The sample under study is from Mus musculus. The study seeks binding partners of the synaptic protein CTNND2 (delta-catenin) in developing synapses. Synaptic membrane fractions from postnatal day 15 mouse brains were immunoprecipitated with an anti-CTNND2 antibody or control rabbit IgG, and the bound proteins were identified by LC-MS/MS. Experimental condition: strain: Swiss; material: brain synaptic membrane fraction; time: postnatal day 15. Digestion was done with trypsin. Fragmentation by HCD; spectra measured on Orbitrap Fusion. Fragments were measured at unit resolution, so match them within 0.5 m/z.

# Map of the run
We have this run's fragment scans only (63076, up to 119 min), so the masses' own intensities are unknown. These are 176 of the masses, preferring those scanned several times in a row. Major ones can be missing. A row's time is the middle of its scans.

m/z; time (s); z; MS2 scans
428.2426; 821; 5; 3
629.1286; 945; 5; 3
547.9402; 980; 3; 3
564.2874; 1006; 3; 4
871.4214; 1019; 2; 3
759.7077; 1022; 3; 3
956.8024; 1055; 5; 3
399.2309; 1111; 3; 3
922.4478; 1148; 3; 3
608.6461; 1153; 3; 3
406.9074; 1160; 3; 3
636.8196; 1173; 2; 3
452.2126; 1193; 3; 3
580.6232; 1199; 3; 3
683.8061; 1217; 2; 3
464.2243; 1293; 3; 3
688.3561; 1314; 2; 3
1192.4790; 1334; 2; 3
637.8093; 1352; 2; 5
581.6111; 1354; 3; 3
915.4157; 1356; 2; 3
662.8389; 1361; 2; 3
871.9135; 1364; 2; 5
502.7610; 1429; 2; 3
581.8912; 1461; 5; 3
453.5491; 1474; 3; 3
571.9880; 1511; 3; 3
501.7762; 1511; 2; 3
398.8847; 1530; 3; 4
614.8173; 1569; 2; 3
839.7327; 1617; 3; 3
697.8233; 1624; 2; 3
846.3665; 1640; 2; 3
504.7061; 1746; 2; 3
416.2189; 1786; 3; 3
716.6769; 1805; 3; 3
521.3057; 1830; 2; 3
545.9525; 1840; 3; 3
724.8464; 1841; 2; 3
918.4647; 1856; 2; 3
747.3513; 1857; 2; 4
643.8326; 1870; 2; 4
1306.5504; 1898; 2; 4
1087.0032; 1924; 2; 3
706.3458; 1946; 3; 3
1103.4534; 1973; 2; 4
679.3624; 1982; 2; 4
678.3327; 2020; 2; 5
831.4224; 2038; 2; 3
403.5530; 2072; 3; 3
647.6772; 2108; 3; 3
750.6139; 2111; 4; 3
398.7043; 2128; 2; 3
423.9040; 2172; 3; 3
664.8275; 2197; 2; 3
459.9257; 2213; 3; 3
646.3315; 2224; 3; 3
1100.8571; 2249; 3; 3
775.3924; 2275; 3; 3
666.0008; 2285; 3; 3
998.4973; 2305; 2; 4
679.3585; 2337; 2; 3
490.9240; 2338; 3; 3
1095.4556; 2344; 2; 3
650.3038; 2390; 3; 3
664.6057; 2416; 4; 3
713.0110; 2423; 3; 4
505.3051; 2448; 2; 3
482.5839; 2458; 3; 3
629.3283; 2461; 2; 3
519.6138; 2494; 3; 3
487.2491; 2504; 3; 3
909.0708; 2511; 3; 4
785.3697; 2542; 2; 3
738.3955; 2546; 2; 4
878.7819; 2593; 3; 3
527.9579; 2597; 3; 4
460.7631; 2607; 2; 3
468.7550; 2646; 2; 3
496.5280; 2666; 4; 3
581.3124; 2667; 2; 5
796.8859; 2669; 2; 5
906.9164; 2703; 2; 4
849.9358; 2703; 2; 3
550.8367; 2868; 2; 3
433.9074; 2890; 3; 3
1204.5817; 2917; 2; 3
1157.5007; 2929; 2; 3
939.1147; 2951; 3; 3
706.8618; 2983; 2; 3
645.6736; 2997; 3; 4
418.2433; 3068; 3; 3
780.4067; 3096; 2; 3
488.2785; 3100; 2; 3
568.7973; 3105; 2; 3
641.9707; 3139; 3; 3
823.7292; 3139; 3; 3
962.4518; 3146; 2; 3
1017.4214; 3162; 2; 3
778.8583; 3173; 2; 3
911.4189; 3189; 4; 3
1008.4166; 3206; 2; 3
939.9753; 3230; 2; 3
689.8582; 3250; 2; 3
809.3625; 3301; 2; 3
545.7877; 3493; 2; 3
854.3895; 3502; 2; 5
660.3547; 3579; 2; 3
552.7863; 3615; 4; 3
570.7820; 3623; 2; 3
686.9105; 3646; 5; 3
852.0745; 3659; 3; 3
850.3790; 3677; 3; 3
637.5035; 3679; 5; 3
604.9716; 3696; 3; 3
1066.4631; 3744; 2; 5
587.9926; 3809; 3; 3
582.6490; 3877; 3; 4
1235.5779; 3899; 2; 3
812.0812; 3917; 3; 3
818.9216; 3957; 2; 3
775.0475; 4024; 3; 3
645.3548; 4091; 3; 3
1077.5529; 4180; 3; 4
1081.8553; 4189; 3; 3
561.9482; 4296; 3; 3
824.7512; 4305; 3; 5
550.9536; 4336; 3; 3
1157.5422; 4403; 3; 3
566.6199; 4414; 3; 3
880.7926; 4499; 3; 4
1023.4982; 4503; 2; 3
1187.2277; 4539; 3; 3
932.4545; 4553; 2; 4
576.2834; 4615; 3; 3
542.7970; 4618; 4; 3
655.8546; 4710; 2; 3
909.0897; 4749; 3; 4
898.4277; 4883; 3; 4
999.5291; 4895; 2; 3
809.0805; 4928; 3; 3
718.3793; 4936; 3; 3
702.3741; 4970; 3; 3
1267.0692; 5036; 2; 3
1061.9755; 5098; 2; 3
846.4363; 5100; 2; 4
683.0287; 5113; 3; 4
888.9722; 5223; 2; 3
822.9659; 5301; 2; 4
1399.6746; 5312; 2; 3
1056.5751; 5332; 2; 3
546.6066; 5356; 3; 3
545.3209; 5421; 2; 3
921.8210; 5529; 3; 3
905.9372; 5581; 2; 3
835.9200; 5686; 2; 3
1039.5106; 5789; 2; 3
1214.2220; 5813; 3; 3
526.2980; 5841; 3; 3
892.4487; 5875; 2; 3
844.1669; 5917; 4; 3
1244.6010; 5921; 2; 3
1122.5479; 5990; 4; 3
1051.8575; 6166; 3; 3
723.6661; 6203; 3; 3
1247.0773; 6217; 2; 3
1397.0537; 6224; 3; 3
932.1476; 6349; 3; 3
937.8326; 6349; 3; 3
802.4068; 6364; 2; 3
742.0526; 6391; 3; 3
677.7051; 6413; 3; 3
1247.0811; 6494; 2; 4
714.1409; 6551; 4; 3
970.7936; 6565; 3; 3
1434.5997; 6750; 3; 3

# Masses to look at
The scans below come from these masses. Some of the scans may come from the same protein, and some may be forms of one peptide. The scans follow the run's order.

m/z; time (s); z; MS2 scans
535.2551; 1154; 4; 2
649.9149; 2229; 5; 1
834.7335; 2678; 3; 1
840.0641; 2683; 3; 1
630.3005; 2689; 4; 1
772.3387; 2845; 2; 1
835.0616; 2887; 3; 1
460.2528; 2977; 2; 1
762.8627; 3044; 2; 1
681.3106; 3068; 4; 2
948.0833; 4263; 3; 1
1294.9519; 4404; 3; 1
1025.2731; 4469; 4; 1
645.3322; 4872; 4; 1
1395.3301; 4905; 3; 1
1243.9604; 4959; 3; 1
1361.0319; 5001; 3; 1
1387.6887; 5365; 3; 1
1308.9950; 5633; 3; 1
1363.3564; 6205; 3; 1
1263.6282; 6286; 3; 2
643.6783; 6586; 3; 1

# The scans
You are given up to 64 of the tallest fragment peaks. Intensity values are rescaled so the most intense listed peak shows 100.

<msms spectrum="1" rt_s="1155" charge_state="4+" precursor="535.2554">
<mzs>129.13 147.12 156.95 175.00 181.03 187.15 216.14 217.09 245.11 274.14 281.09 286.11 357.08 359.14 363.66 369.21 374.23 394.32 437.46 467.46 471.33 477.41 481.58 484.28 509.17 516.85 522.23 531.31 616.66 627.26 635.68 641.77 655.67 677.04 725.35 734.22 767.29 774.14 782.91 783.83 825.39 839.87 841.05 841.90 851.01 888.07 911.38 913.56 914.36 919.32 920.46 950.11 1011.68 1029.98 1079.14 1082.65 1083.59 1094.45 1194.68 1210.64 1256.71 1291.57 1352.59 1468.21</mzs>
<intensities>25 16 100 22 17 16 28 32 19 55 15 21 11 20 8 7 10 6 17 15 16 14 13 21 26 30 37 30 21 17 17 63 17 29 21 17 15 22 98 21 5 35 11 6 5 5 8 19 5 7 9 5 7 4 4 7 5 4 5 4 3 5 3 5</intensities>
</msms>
Fragment matches:
ion	m/z
y1	175.00
y2	274.14
y8	1011.68
y9	1082.65
y10	1210.64
y14^2+	782.91
y14^3+	522.23
y15^2+	839.87
y16^2+	913.56
b2	216.14
y1-H2O	156.95
y13-H2O^2+	725.35
b9-NH3	911.38
y11^2+ or y17^3+	641.77
y12^2+ or b13-H2O^2+	677.04
y9 M+1	1083.59
Peptide matches:
1. SQPFNPDAAQAN[Deamidated]KNHQDVR | tentative, 40%
2. SQPFNPDAAQANKN[Deamidated]HQDVR | doubtful, 35%
3. SQPFNPDAAQANKNHQ[Deamidated]DVR | doubtful, 15%
Source protein: Rap guanine nucleotide exchange factor 4 (Rapgef4, Q9EQZ6)

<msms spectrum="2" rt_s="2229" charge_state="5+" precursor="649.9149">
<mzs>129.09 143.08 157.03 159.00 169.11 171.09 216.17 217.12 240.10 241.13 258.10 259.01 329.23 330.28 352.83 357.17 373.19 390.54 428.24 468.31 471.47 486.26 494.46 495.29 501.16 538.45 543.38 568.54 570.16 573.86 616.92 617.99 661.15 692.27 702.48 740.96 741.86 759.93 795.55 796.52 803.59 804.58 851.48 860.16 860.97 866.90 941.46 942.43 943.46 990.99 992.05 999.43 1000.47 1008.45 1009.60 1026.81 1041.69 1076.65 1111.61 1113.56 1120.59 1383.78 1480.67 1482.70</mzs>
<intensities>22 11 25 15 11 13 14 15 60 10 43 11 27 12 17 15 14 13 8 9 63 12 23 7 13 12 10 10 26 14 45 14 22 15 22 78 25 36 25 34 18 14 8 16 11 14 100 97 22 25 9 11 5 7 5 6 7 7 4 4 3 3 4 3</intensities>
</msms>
Fragment matches:
ion	m/z
y7	795.55
y13	1383.78
y13^2+	692.27
y14	1480.67
y14^2+	740.96
y18^2+	990.99
y18^3+	661.15
y19^2+	1041.69
y21^2+	1120.59
b9^2+	468.31
y1-H2O	129.09
y21-H2O^2+	1111.61
Peptide matches:
1. QHGVNVSVNASATPFQQPSGYGSHGYNTGRK | fairly confident, 90%
Source protein: a variant or close relative of Ubiquitin-associated protein 2-like (Ubap2l, Q80X50)

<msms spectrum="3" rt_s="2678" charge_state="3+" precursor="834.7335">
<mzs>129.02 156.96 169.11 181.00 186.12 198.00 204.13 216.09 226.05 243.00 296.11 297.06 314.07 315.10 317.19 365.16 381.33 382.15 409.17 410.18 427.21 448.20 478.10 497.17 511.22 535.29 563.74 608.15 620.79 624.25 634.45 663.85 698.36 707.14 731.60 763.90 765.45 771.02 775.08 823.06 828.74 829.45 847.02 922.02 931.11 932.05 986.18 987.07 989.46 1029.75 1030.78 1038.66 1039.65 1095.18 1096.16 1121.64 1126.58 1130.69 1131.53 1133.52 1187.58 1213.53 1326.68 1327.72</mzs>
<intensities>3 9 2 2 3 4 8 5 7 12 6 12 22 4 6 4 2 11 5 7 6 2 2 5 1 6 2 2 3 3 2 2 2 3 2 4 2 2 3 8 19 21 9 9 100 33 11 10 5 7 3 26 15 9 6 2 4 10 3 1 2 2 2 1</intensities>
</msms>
Fragment matches:
ion	m/z
y2	204.13
y3	317.19
y4	448.20
y5	535.29
y6	634.45
y7	765.45
y9	989.46
y10	1126.58
y11	1213.53
y13^2+	731.60
y14^2+	775.08
y16^2+	847.02
y18^2+	931.11
y20^2+	1038.66
y21^2+	1095.18
y22^2+	1130.69
y23^2+	1187.58
b2	243.00
b3	314.07
b4	427.21
y1-H2O	129.02
y2-H2O	186.12
y18-H2O^2+	922.02
y19-H2O^2+	986.18
b2-NH3	226.05
b3-H2O	296.11
b3-NH3	297.06
b4-H2O	409.17
b4-NH3	410.18
b5-NH3	497.17
b6-H2O	624.25
prec-H2O^3+	828.74
Peptide matches:
1. QNAISQPASGSTFSHHSMVSMLGK | confident, 99%
Source protein: Ubiquitin-associated protein 2-like (Ubap2l, Q80X50)

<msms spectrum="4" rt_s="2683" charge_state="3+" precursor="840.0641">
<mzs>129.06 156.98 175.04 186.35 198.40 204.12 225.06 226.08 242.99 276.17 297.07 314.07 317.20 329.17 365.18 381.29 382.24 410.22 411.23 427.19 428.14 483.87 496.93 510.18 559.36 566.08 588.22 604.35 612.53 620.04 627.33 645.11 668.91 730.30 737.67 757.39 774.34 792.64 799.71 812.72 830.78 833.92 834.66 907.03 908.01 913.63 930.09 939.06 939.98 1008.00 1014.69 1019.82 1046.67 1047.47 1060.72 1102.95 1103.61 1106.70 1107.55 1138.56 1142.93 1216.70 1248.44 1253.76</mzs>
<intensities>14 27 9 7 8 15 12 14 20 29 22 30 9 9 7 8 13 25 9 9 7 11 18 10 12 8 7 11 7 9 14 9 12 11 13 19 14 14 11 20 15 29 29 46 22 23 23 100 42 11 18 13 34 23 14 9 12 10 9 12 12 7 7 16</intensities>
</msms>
Compared with scan 3, the neutral mass is about 15.99 Da heavier. Shared peaks include that scan's b2, b3, b4, y2 and y3. Shifted by that mass, divided by the ion's charge: that scan's y18^2+ to 939.06, y20^2+ to 1046.67, y21^2+ to 1102.95, y22^2+ to 1138.56.
Fragment matches:
ion	m/z
y2	204.12
y3	317.20
y5^2+	276.17
y18^2+	939.06
y20^2+	1046.67
y21^2+	1102.95
y22^2+	1138.56
b2	242.99
b3	314.07
b4	427.19
b13^2+	645.11
b15^2+	757.39
y1-H2O	129.06
b2-H2O	225.06
b2-NH3	226.08
b3-NH3	297.07
b4-NH3	410.22
b4-NH3 M+1	411.23
Peptide matches:
1. QNAISQPASGSTFSHHSMVSM[Oxidation]LGK | leaning, 70%
2. QNAISQPASGSTFSHHSM[Oxidation]VSMLGK | doubtful, 20%
Source protein: Ubiquitin-associated protein 2-like (Ubap2l, Q80X50)

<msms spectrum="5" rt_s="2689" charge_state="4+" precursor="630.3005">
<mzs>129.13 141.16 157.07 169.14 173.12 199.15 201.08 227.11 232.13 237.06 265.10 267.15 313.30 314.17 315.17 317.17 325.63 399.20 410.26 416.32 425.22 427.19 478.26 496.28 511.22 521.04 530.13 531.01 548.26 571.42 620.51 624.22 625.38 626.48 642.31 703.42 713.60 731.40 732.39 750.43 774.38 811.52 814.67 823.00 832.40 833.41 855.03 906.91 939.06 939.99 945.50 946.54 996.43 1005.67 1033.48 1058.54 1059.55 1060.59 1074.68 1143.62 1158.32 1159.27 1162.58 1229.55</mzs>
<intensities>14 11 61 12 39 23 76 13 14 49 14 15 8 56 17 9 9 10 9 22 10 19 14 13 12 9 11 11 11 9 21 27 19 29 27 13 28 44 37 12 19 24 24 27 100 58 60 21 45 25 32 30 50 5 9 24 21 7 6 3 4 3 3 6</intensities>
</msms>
Relative to scan 3, this peptide measures about 15.99 Da heavier. Shared peaks include that scan's b3, b4 and y3. Moved by the same mass, divided by the ion's charge: that scan's y9 to 1005.67, y11 to 1229.55, y16^2+ to 855.03, y18^2+ to 939.06.
Fragment matches:
ion	m/z
y3	317.17
y6^2+	325.63
y9	1005.67
y11	1229.55
y15^2+	811.52
y16^2+	855.03
y18^2+	939.06
b3	314.17
b4	427.19
b6	642.31
b22^2+	1158.32
y1-H2O	129.13
b4-NH3	410.26
b5-H2O	496.28
b6-H2O	624.22
a4	399.20
Peptide matches:
1. QNAISQPASGSTFSHHSMVSM[Oxidation]LGK | leaning, 70%
2. QNAISQPASGSTFSHHSM[Oxidation]VSMLGK | doubtful, 25%
Source protein: Ubiquitin-associated protein 2-like (Ubap2l, Q80X50)

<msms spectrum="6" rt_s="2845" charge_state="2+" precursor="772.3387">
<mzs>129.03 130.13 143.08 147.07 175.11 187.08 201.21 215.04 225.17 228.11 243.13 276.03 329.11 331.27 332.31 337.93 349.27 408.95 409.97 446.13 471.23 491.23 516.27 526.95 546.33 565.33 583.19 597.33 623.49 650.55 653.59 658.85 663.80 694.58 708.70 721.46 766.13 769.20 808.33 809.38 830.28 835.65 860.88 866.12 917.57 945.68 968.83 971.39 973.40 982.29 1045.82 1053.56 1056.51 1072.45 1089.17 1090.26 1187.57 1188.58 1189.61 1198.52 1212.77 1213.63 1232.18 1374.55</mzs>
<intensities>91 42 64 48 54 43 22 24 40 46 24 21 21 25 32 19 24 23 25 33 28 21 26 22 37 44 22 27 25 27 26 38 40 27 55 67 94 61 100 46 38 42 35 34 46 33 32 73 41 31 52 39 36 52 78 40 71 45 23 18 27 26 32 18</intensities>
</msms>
Fragment matches:
ion	m/z
y1	175.11
y3	349.27
y5	565.33
y7	721.46
y8	808.33
y9	971.39
y10	1072.45
y11	1187.57
y12^2+	658.85
b3	228.11
a2	143.08
a4	329.11
y8 M+1	809.38
y11 M+1	1188.58
Peptide matches:
1. GLGEDTYSGVTDCAR | confident, 99%
Source protein: Mitochondrial glutamate carrier 2 (Slc25a18, Q9DB41)

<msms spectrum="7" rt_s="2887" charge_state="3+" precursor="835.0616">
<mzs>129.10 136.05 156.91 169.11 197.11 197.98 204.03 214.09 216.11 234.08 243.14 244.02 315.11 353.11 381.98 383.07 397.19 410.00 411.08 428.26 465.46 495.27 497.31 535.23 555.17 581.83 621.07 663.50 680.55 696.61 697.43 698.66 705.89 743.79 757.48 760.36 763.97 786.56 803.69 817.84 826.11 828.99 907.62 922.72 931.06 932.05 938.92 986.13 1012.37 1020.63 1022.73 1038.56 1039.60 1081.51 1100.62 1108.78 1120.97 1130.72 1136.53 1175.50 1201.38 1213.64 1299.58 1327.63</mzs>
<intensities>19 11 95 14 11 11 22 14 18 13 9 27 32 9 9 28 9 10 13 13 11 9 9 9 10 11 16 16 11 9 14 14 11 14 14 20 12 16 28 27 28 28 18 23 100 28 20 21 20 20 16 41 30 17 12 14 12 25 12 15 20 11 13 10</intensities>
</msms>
Compared with scan 3, this peptide measures about 0.98 Da heavier. Shared peaks include scan 3's y2, y5, y11, y18^2+, y20^2+ and y22^2+.
Fragment matches:
ion	m/z
y2	204.03
y5	535.23
y9^2+	495.27
y11	1213.64
y15^2+	803.69
y18^2+	931.06
y18^3+	621.07
y20^2+	1038.56
y22^2+	1130.72
b2	244.02
b3	315.11
b4	428.26
y1-H2O	129.10
b4-NH3	411.08
a2	216.11
b23^3+ or y23-H2O^3+	786.56
Peptide matches:
1. QN[Deamidated]AISQPASGSTFSHHSMVSMLGK | tentative, 55%
2. Q[Deamidated]NAISQPASGSTFSHHSMVSMLGK | tentative, 45%
Source protein: Ubiquitin-associated protein 2-like (Ubap2l, Q80X50)

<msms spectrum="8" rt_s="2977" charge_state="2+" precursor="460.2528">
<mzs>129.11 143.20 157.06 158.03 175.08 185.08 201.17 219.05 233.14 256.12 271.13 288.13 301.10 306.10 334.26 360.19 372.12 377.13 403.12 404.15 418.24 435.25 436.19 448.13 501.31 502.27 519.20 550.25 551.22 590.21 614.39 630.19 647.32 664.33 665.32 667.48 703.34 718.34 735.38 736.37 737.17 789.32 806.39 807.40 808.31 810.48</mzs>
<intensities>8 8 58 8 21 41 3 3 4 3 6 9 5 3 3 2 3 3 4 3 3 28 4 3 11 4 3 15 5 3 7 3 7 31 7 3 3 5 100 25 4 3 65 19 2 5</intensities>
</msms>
Fragment matches:
ion	m/z
y1	175.08
y2	288.13
y3	435.25
y4	550.25
y5	664.33
y6	735.38
y7	806.39
b2	185.08
b3	256.12
y2-NH3	271.13
y3-NH3	418.24
y5-NH3	647.32
y6-NH3	718.34
y7-NH3	789.32
a2	157.06
y3 M+1	436.19
y4 M+1	551.22
y5 M+1	665.32
y6 M+1	736.37
y7 M+1	807.40
Peptide matches:
1. LAANDFLR | confident, 99%
Source protein: Mitochondrial glutamate carrier 2 (Slc25a18, Q9DB41)

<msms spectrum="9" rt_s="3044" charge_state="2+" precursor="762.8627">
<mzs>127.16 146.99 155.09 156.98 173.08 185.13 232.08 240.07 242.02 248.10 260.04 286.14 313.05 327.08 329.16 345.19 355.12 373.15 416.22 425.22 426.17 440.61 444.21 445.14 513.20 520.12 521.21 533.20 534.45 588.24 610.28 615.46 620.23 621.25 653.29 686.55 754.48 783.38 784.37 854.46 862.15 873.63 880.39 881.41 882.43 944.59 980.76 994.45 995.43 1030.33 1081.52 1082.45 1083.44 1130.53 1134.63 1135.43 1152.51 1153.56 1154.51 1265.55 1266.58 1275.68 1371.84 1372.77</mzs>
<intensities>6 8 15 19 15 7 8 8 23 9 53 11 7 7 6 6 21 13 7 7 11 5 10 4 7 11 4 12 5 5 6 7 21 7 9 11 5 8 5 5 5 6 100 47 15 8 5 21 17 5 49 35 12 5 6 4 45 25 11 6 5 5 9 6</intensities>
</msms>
Fragment matches:
ion	m/z
y1	146.99
y2	248.10
y5	533.20
y6	620.23
y7	783.38
y8	880.39
y8^2+	440.61
y9	994.45
y10	1081.52
y11	1152.51
y12	1265.55
b2	173.08
b3	260.04
b4	373.15
b5	444.21
y11-H2O	1134.63
b2-H2O	155.09
b3-H2O	242.02
b4-H2O	355.12
b5-H2O	426.17
b6-H2O	513.20
a3	232.08
a4	345.19
a5	416.22
b5 M+1	445.14
y6 M+1	621.25
y7 M+1	784.37
y8 M+1	881.41
y9 M+1	995.43
y10 M+1	1082.45
y11 M+1	1153.56
y12 M+1	1266.58
Peptide matches:
1. DGSLASNPYSGDLTK | confident, 99%
Source protein: Ubiquitin-associated protein 2-like (Ubap2l, Q80X50)

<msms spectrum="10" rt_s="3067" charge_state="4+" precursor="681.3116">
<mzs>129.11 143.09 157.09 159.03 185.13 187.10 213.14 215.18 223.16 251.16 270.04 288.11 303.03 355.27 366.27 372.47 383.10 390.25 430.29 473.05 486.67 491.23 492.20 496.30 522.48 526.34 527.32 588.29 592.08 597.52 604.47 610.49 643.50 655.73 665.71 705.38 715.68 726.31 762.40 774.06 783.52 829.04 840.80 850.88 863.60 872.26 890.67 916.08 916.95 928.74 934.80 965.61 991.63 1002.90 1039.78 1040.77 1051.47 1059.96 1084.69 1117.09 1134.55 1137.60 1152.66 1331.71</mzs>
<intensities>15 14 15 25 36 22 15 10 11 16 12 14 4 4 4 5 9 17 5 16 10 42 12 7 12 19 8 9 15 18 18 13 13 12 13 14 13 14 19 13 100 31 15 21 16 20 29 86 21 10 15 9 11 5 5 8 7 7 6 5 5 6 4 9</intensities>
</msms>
Fragment matches: no assignments
Peptide matches: unidentified

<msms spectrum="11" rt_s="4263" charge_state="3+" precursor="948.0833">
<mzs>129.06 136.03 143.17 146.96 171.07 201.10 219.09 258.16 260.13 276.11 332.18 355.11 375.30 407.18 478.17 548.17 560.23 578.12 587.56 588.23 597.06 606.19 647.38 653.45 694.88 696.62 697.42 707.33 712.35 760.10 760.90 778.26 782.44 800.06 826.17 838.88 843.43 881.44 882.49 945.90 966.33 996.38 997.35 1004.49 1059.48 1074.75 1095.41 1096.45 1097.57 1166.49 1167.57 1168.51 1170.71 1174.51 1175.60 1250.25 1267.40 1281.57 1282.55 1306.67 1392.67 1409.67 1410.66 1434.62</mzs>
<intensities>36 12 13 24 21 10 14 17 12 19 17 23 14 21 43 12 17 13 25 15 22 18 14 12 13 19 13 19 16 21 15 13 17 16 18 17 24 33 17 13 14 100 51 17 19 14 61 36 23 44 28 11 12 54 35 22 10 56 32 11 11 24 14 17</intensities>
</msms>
Fragment matches:
ion	m/z
y1	146.96
y2	276.11
y3	407.18
y4	478.17
y5	606.19
y6	707.33
y7	778.26
y8	881.44
y9	996.38
y10	1095.41
y10^2+	548.17
y11	1166.49
y12	1281.57
y13	1409.67
b2	171.07
b7	712.35
b8	843.43
b10	1059.48
b11	1174.51
b12^2+	653.45
b15^2+	838.88
y1-H2O	129.06
y2-H2O	258.16
y5-H2O or b11^2+	588.23
y8 M+1	882.49
y9 M+1	997.35
y10 M+1	1096.45
y11 M+1	1167.57
b11 M+1	1175.60
y12 M+1	1282.55
y13 M+1	1410.66
Peptide matches:
1. AVIKNADMSEDMQQDAVDCATQAMEK | confident, 99%
Source protein: Dynein light chain 2, cytoplasmic (Dynll2, Q9D0M5)

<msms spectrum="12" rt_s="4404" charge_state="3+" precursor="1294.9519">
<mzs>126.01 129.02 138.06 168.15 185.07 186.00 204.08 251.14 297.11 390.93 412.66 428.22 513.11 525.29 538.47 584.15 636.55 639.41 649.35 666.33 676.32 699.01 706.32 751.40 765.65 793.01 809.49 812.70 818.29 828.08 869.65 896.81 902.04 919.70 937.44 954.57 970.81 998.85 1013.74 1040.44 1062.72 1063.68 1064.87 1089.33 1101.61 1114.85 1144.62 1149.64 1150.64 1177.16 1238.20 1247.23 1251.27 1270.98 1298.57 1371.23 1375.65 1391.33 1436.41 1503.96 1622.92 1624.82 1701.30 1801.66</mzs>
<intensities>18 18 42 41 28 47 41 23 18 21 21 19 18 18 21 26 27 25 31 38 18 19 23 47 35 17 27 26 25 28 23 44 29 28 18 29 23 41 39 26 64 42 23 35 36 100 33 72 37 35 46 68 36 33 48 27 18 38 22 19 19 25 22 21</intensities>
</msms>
Fragment matches:
ion	m/z
y4	538.47
y5	666.33
y6	765.65
y9	1062.72
y10	1149.64
y15^2+	812.70
y30^2+	1622.92
b2	185.07
b7	639.41
b14^2+	676.32
b11-H2O	1101.61
y1-H2O or b3^2+	129.02
y9 M+1	1063.68
y10 M+1	1150.64
Peptide matches:
1. ALAQLAAQHSQSGSTTTSSWDMGSTTQSPSLVQYDLK | fairly confident, 90%
Source protein: Ubiquitin-associated protein 2-like (Ubap2l, Q80X50)

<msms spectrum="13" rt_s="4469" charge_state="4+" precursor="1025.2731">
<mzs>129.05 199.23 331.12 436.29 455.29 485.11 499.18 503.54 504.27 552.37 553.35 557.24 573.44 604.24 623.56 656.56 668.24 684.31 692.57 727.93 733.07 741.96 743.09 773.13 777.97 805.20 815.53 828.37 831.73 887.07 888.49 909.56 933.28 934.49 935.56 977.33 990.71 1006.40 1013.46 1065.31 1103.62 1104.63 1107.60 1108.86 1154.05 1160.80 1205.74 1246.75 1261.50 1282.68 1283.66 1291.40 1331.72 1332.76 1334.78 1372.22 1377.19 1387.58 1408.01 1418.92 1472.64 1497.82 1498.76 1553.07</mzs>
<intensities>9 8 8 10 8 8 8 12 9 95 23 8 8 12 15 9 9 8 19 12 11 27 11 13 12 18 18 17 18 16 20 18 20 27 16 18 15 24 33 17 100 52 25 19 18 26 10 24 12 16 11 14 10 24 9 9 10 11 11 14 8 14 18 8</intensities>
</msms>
Fragment matches:
ion	m/z
y3	331.12
y9	909.56
y9^2+	455.29
y10	1006.40
y11	1103.62
y11^2+	552.37
y13^2+	623.56
y19^2+	888.49
b5	604.24
b10	1107.60
b12^2+	692.57
b13^2+	741.96
b14^2+	815.53
b22^2+	1246.75
b22^3+	831.73
b24^2+	1332.76
b28^2+	1497.82
b4-H2O	485.11
b6-NH3	684.31
a1 or y1-H2O	129.05
y11 M+1	1104.63
Peptide matches:
1. RQAFTPSSTMM[Oxidation]EVFLQEKPPAVATSTAAPPPPSSPLPSK via the M+1 peak | leaning, 75%
2. RQAFTPSSTM[Oxidation]MEVFLQEKPPAVATSTAAPPPPSSPLPSK via the M+1 peak | doubtful, 15%
Source protein: Ubiquitin-associated protein 2-like (Ubap2l, Q80X50)

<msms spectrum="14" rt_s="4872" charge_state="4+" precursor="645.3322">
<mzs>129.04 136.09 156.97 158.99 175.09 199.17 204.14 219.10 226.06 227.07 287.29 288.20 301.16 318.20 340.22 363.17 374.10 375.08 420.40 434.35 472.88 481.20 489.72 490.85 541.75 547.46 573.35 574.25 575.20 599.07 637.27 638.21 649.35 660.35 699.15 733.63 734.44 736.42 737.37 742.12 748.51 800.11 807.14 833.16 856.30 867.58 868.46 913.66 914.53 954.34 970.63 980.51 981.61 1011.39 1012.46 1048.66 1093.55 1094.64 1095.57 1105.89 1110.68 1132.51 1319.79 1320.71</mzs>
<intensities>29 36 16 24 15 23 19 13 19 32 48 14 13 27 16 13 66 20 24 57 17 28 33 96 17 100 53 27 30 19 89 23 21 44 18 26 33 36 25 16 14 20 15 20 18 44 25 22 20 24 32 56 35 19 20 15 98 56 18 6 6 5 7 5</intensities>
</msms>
Fragment matches:
ion	m/z
y1	175.09
y8	867.58
y8^2+	434.35
y11^2+	541.75
y15^2+	734.44
b2	129.04
b3	226.06
b12	1012.46
b20^2+	856.30
y6-H2O	649.35
b13-H2O	1093.55
y8 M+1	868.46
b13-H2O M+1	1094.64
Peptide matches:
1. GAPGLGQGAESSVRGGDTGGLSPRAAPR | fairly confident, 90%
Source protein: Polycystin family receptor for egg jelly (Pkdrej, Q9Z0T6)

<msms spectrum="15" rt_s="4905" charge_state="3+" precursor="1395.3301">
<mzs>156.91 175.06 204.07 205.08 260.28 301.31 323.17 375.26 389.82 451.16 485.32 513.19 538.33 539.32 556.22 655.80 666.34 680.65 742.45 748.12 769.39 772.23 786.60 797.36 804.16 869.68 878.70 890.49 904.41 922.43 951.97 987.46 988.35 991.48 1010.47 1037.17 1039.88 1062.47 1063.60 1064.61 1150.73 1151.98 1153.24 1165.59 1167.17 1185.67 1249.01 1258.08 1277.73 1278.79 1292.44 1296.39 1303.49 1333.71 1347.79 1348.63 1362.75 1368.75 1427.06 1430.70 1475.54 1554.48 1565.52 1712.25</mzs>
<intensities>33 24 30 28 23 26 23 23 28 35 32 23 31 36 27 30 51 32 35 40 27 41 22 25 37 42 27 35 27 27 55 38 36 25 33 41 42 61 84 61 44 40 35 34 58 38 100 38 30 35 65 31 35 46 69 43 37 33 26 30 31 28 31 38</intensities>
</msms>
Fragment matches:
ion	m/z
y2	260.28
y3	375.26
y4	538.33
y9	1063.60
y10	1150.73
y11	1278.79
y16^2+	878.70
y29^3+	1039.88
b3	301.31
b5	485.32
b6	556.22
b8	797.36
b7-H2O	666.34
b10-NH3	922.43
a8	769.39
Peptide matches:
1. TAQALAQLAAQHSQSGSTTTSSWDMGSTTQSPSLVQ[Deamidated]YDLK | doubtful, 30%
2. TAQALAQLAAQHSQSGSTTTSSWDMGSTTQSPSLVQYDLK via the M+1 peak | doubtful, 15%
3. TAQALAQLAAQ[Deamidated]HSQSGSTTTSSWDMGSTTQSPSLVQYDLK | doubtful, 10%
4. TAQALAQ[Deamidated]LAAQHSQSGSTTTSSWDMGSTTQSPSLVQYDLK | doubtful, 5%
Source protein: Ubiquitin-associated protein 2-like (Ubap2l, Q80X50), if the peptide is right

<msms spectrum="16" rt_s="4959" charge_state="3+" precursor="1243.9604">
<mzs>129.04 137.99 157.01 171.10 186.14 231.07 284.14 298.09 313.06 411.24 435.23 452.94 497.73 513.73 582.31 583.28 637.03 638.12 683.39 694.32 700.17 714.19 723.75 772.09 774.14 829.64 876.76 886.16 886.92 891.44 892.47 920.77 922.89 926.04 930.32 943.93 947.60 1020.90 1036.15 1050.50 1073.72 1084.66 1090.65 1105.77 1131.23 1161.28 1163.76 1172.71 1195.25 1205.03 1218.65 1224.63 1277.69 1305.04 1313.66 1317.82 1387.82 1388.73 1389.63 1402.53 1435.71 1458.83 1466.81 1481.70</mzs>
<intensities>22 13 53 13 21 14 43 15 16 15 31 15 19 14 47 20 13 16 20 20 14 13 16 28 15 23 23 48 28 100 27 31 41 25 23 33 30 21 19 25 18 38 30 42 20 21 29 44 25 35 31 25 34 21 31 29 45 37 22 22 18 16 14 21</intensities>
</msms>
Fragment matches:
ion	m/z
y4	435.23
y5	582.31
y8	891.44
y10	1090.65
y13	1387.82
y13^2+	694.32
y14	1458.83
y17^2+	886.16
y18^2+	943.93
b2	171.10
b3	284.14
b7	683.39
b18^2+	922.89
y1-H2O	129.04
y28-H2O^2+	1466.81
y5 M+1	583.28
y8 M+1	892.47
Peptide matches:
1. AVLLGKTPSSMENDSSNLDPSQAPSLAQPLVFSNSK | fairly confident, 90%
Source protein: Ubiquitin-associated protein 2-like (Ubap2l, Q80X50)

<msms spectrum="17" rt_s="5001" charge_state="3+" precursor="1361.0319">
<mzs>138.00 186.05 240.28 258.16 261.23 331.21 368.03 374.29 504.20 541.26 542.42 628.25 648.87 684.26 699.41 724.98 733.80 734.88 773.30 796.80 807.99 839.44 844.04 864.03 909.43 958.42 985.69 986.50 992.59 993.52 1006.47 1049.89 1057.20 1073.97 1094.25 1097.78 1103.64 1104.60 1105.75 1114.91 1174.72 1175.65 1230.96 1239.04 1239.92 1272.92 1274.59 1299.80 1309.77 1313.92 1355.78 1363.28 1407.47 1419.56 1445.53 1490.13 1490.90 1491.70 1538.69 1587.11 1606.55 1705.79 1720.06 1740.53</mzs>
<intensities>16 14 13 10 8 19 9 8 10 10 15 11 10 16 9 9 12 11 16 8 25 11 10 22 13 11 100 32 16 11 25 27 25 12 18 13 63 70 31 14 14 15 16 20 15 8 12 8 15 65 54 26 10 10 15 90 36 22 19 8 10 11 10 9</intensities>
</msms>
Fragment matches:
ion	m/z
y3	331.21
y5	541.26
y6	628.25
y9	909.43
y10	1006.47
y11	1103.64
y12	1174.72
y21^2+	985.69
y22^2+	1049.89
b13^2+	733.80
b15^2+	864.03
b22^2+	1239.04
b23^2+	1274.59
b28^2+	1490.13
b29^2+	1538.69
b30^2+	1587.11
b9-H2O	958.42
b12^2+ or b6-NH3	684.26
b17^2+ or y29^3+	992.59
Peptide matches:
1. RQAFTPSSTMMEVFLQEKPPAVATSTAAPPPPSSPLPSK | fairly confident, 90%
Source protein: Ubiquitin-associated protein 2-like (Ubap2l, Q80X50)

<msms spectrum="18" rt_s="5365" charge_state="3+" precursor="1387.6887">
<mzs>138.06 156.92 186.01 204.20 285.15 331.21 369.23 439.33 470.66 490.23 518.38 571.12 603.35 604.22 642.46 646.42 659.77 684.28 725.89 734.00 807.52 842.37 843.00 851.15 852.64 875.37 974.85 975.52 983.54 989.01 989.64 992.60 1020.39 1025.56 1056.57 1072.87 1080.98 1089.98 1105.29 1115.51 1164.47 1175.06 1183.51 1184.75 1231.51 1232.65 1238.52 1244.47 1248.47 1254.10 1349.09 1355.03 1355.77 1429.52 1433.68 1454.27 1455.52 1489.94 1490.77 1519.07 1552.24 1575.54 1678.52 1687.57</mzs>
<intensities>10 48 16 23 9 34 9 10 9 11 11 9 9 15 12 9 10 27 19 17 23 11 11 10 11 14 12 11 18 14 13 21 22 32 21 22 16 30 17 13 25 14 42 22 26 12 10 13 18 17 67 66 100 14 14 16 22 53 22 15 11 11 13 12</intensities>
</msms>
Relative to scan 17, this peptide measures about 79.97 Da heavier. Shared peaks include scan 17's b13^2+, b28^2+ and y3. Shifted by that mass, divided by the ion's charge: scan 17's y9 to 989.64, y11 to 1183.51, y21^2+ to 1025.56, y22^2+ to 1089.98.
Fragment matches:
ion	m/z
y3	331.21
y9	989.64
y11	1183.51
y21^2+	1025.56
y22^2+	1089.98
y28^3+	975.52
y32^2+	1687.57
b2	285.15
b5	604.22
b13^2+	734.00
b14^2+	807.52
b17^2+	992.60
b18^2+	1056.57
b27^2+	1454.27
b28^2+	1489.94
y27-H3PO4^2+	1349.09
y32-H2O^2+	1678.52
b12^2+ or b6-NH3	684.28
b8 or y8-NH3	875.37
b19^2+ or y23-H3PO4^2+	1105.29
b11 or b22^2+	1238.52
prec-H3PO4^3+	1355.03
Peptide matches:
1. RQAFTPSSTMMEVFLQEKPPAVATSTAAPPPPSS[Phospho]PLPSK | tentative, 50%
2. RQAFTPSSTMMEVFLQEKPPAVATSTAAPPPPS[Phospho]SPLPSK | doubtful, 10%
Source protein: Ubiquitin-associated protein 2-like (Ubap2l, Q80X50), if the peptide is right

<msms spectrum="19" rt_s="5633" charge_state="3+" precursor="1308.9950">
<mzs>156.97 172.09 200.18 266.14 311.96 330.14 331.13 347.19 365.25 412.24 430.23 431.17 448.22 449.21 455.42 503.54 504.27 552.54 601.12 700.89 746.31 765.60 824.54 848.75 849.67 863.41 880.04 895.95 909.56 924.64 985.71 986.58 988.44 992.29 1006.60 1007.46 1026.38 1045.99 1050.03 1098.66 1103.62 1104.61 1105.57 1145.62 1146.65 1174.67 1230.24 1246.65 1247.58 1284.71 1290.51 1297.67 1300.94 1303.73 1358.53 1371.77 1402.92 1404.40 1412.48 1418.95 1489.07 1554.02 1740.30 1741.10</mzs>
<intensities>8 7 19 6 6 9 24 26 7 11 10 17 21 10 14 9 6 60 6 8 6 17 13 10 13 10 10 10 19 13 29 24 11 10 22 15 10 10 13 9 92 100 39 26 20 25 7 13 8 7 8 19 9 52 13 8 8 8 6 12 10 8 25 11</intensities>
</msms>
Relative to scan 17, this peptide measures about 156.11 Da lighter. Shared peaks include scan 17's y3, y9, y10, y11, y12, y21^2+ and y22^2+.
Fragment matches:
ion	m/z
y3	331.13
y9	909.56
y9^2+	455.42
y10	1006.60
y10^2+	504.27
y11	1103.62
y11^2+	552.54
y12	1174.67
y21^2+	985.71
y22^2+	1050.03
y29^3+	992.29
y32^3+	1098.66
b2	200.18
b3	347.19
b4	448.22
b23^2+	1246.65
b24^2+	1290.51
b3-NH3	330.14
b4-H2O	430.23
b4-NH3	431.17
b27-H2O^2+	1402.92
a2	172.09
y10 M+1	1007.46
Peptide matches:
1. QAFTPSSTMMEVFLQEKPPAVATSTAAPPPPSSPLPSK | fairly confident, 90%
Source protein: Ubiquitin-associated protein 2-like (Ubap2l, Q80X50)

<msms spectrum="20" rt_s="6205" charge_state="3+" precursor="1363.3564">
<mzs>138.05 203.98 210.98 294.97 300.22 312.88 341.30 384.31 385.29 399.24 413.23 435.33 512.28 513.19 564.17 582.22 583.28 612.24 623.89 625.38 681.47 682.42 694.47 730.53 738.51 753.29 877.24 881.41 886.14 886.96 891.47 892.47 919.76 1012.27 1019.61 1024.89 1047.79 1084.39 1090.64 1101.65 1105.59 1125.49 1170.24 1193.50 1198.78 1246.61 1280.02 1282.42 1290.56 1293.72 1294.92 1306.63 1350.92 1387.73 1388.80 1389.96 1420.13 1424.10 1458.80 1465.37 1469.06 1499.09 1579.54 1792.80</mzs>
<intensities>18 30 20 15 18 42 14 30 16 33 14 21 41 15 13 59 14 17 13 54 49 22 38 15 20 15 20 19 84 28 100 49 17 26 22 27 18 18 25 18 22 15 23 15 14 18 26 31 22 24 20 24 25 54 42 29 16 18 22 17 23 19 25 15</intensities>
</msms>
Fragment matches:
ion	m/z
y4	435.33
y5	582.22
y6	681.47
y6^2+	341.30
y8	891.47
y9	1019.61
y10	1090.64
y12	1290.56
y13	1387.73
y13^2+	694.47
y14	1458.80
y17^2+	886.14
b4	413.23
b5	512.28
b6	625.38
b7	738.51
b21^2+	1101.65
b26^2+	1350.92
b29^2+	1499.09
y5-H2O	564.17
b23-H2O^2+	1198.78
b5 M+1	513.19
y5 M+1	583.28
y6 M+1	682.42
y8 M+1	892.47
y13 M+1	1388.80
Peptide matches:
1. IDLAVLLGKTPSSM[Oxidation]ENDSSNLDPSQAPSLAQPLVFSNSK via the M+1 peak | fairly confident, 85%
Source protein: Ubiquitin-associated protein 2-like (Ubap2l, Q80X50)

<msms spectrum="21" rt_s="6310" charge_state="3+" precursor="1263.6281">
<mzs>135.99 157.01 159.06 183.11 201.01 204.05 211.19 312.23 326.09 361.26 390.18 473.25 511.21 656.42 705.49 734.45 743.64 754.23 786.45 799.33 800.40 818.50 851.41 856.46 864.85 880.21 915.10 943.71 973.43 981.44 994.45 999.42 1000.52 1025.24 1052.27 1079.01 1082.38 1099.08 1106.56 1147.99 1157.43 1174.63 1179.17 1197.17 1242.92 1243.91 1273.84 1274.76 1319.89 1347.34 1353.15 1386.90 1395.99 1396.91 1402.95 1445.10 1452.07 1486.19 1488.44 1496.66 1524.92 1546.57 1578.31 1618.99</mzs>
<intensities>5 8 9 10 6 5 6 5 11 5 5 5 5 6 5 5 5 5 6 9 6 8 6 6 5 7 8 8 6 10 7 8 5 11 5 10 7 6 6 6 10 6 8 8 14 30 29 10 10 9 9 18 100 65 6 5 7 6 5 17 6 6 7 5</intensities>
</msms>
Fragment matches:
ion	m/z
y3	361.26
y9	994.45
y14^2+	705.49
y15	1524.92
y20^2+	1025.24
y23^2+	1174.63
y25^2+	1273.84
y26^2+	1347.34
y27^2+	1395.99
y31^3+	1106.56
b4	473.25
b6	799.33
b8	999.42
b10	1243.91
y27-H2O^2+	1386.90
b8-H2O	981.44
imm(Y)	135.99
b6 M+1	800.40
b8 M+1	1000.52
Peptide matches:
1. FPLDYYSIPFPTPTTPLTGRDGSLASNPYSGDLTK | fairly confident, 90%
Source protein: Ubiquitin-associated protein 2-like (Ubap2l, Q80X50)

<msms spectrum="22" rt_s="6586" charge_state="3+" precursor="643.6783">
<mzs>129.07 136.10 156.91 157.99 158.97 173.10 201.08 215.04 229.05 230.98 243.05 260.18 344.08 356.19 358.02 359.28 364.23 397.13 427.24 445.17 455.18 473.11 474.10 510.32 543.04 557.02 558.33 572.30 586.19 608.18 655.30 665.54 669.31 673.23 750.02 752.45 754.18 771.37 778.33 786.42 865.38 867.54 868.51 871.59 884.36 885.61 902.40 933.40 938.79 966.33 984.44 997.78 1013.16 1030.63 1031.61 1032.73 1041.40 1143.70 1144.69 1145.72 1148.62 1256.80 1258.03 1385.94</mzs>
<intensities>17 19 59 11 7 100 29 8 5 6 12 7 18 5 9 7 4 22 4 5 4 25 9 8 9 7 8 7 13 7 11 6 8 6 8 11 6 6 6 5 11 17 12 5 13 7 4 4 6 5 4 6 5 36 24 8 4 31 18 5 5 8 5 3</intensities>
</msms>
Fragment matches:
ion	m/z
y2	260.18
y3	397.13
y4	510.32
y6	752.45
y7	867.54
y8	1030.63
y9	1143.70
y9^2+	572.30
y10	1256.80
y11	1385.94
y12^2+	750.02
y14^2+	865.38
b2	201.08
b6	673.23
b7	786.42
y1-H2O	129.07
y2-NH3	243.05
b6-H2O	655.30
a2	173.10
imm(Y)	136.10
y7 M+1	868.51
y8 M+1	1031.61
y9 M+1	1144.69
Peptide matches:
1. TVDDLEIIYDELLHIK | confident, 99%
Source protein: Rap guanine nucleotide exchange factor 4 (Rapgef4, Q9EQZ6)

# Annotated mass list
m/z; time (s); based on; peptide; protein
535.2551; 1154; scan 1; SQPFNPDAAQAN[Deamidated]KNHQDVR (site uncertain); Rapgef4
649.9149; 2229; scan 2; QHGVNVSVNASATPFQQPSGYGSHGYNTGRK; a variant or close relative of Ubap2l
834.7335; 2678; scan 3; QNAISQPASGSTFSHHSMVSMLGK; Ubap2l
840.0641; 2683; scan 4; QNAISQPASGSTFSHHSMVSM[Oxidation]LGK (site uncertain); Ubap2l
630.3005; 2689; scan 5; QNAISQPASGSTFSHHSMVSM[Oxidation]LGK (site uncertain); Ubap2l
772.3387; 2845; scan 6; GLGEDTYSGVTDCAR; Slc25a18
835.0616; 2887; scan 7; QN[Deamidated]AISQPASGSTFSHHSMVSMLGK (site uncertain); Ubap2l
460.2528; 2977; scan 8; LAANDFLR; Slc25a18
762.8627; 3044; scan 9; DGSLASNPYSGDLTK; Ubap2l
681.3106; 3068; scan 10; unknown; -
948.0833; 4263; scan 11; AVIKNADMSEDMQQDAVDCATQAMEK; Dynll2
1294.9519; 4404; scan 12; ALAQLAAQHSQSGSTTTSSWDMGSTTQSPSLVQYDLK; Ubap2l
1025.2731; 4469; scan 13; RQAFTPSSTMM[Oxidation]EVFLQEKPPAVATSTAAPPPPSSPLPSK via the M+1 peak (site uncertain); Ubap2l
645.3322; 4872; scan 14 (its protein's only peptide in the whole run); GAPGLGQGAESSVRGGDTGGLSPRAAPR; Pkdrej (rests on one peptide)
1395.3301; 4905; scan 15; TAQALAQLAAQHSQSGSTTTSSWDMGSTTQSPSLVQ[Deamidated]YDLK (only a guess); Ubap2l, if the peptide is right
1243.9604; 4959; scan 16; AVLLGKTPSSMENDSSNLDPSQAPSLAQPLVFSNSK; Ubap2l
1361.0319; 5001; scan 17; RQAFTPSSTMMEVFLQEKPPAVATSTAAPPPPSSPLPSK; Ubap2l
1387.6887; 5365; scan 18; RQAFTPSSTMMEVFLQEKPPAVATSTAAPPPPSS[Phospho]PLPSK (uncertain); Ubap2l, if the peptide is right
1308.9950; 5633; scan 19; QAFTPSSTMMEVFLQEKPPAVATSTAAPPPPSSPLPSK; Ubap2l
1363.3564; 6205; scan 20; IDLAVLLGKTPSSM[Oxidation]ENDSSNLDPSQAPSLAQPLVFSNSK via the M+1 peak; Ubap2l
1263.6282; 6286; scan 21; FPLDYYSIPFPTPTTPLTGRDGSLASNPYSGDLTK; Ubap2l
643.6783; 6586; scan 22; TVDDLEIIYDELLHIK; Rapgef4

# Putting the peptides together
- Scans 1 and 22: 2 peptides of Rap guanine nucleotide exchange factor 4 (Rapgef4, Q9EQZ6). These scans cover residues 340-355 and 966-984 of its 1011 residues.
- Scans 2, 3, 4, 5, 7, 9, 12, 13, 16, 17, 19, 20 and 21: 9 peptides of Ubiquitin-associated protein 2-like (Ubap2l, Q80X50) or of its close relatives. Scans 15 and 18 may belong here too.
- Scans 6 and 8: 2 peptides of Mitochondrial glutamate carrier 2 (Slc25a18, Q9DB41). These scans cover residues 88-95 and 260-274 of its 320 residues.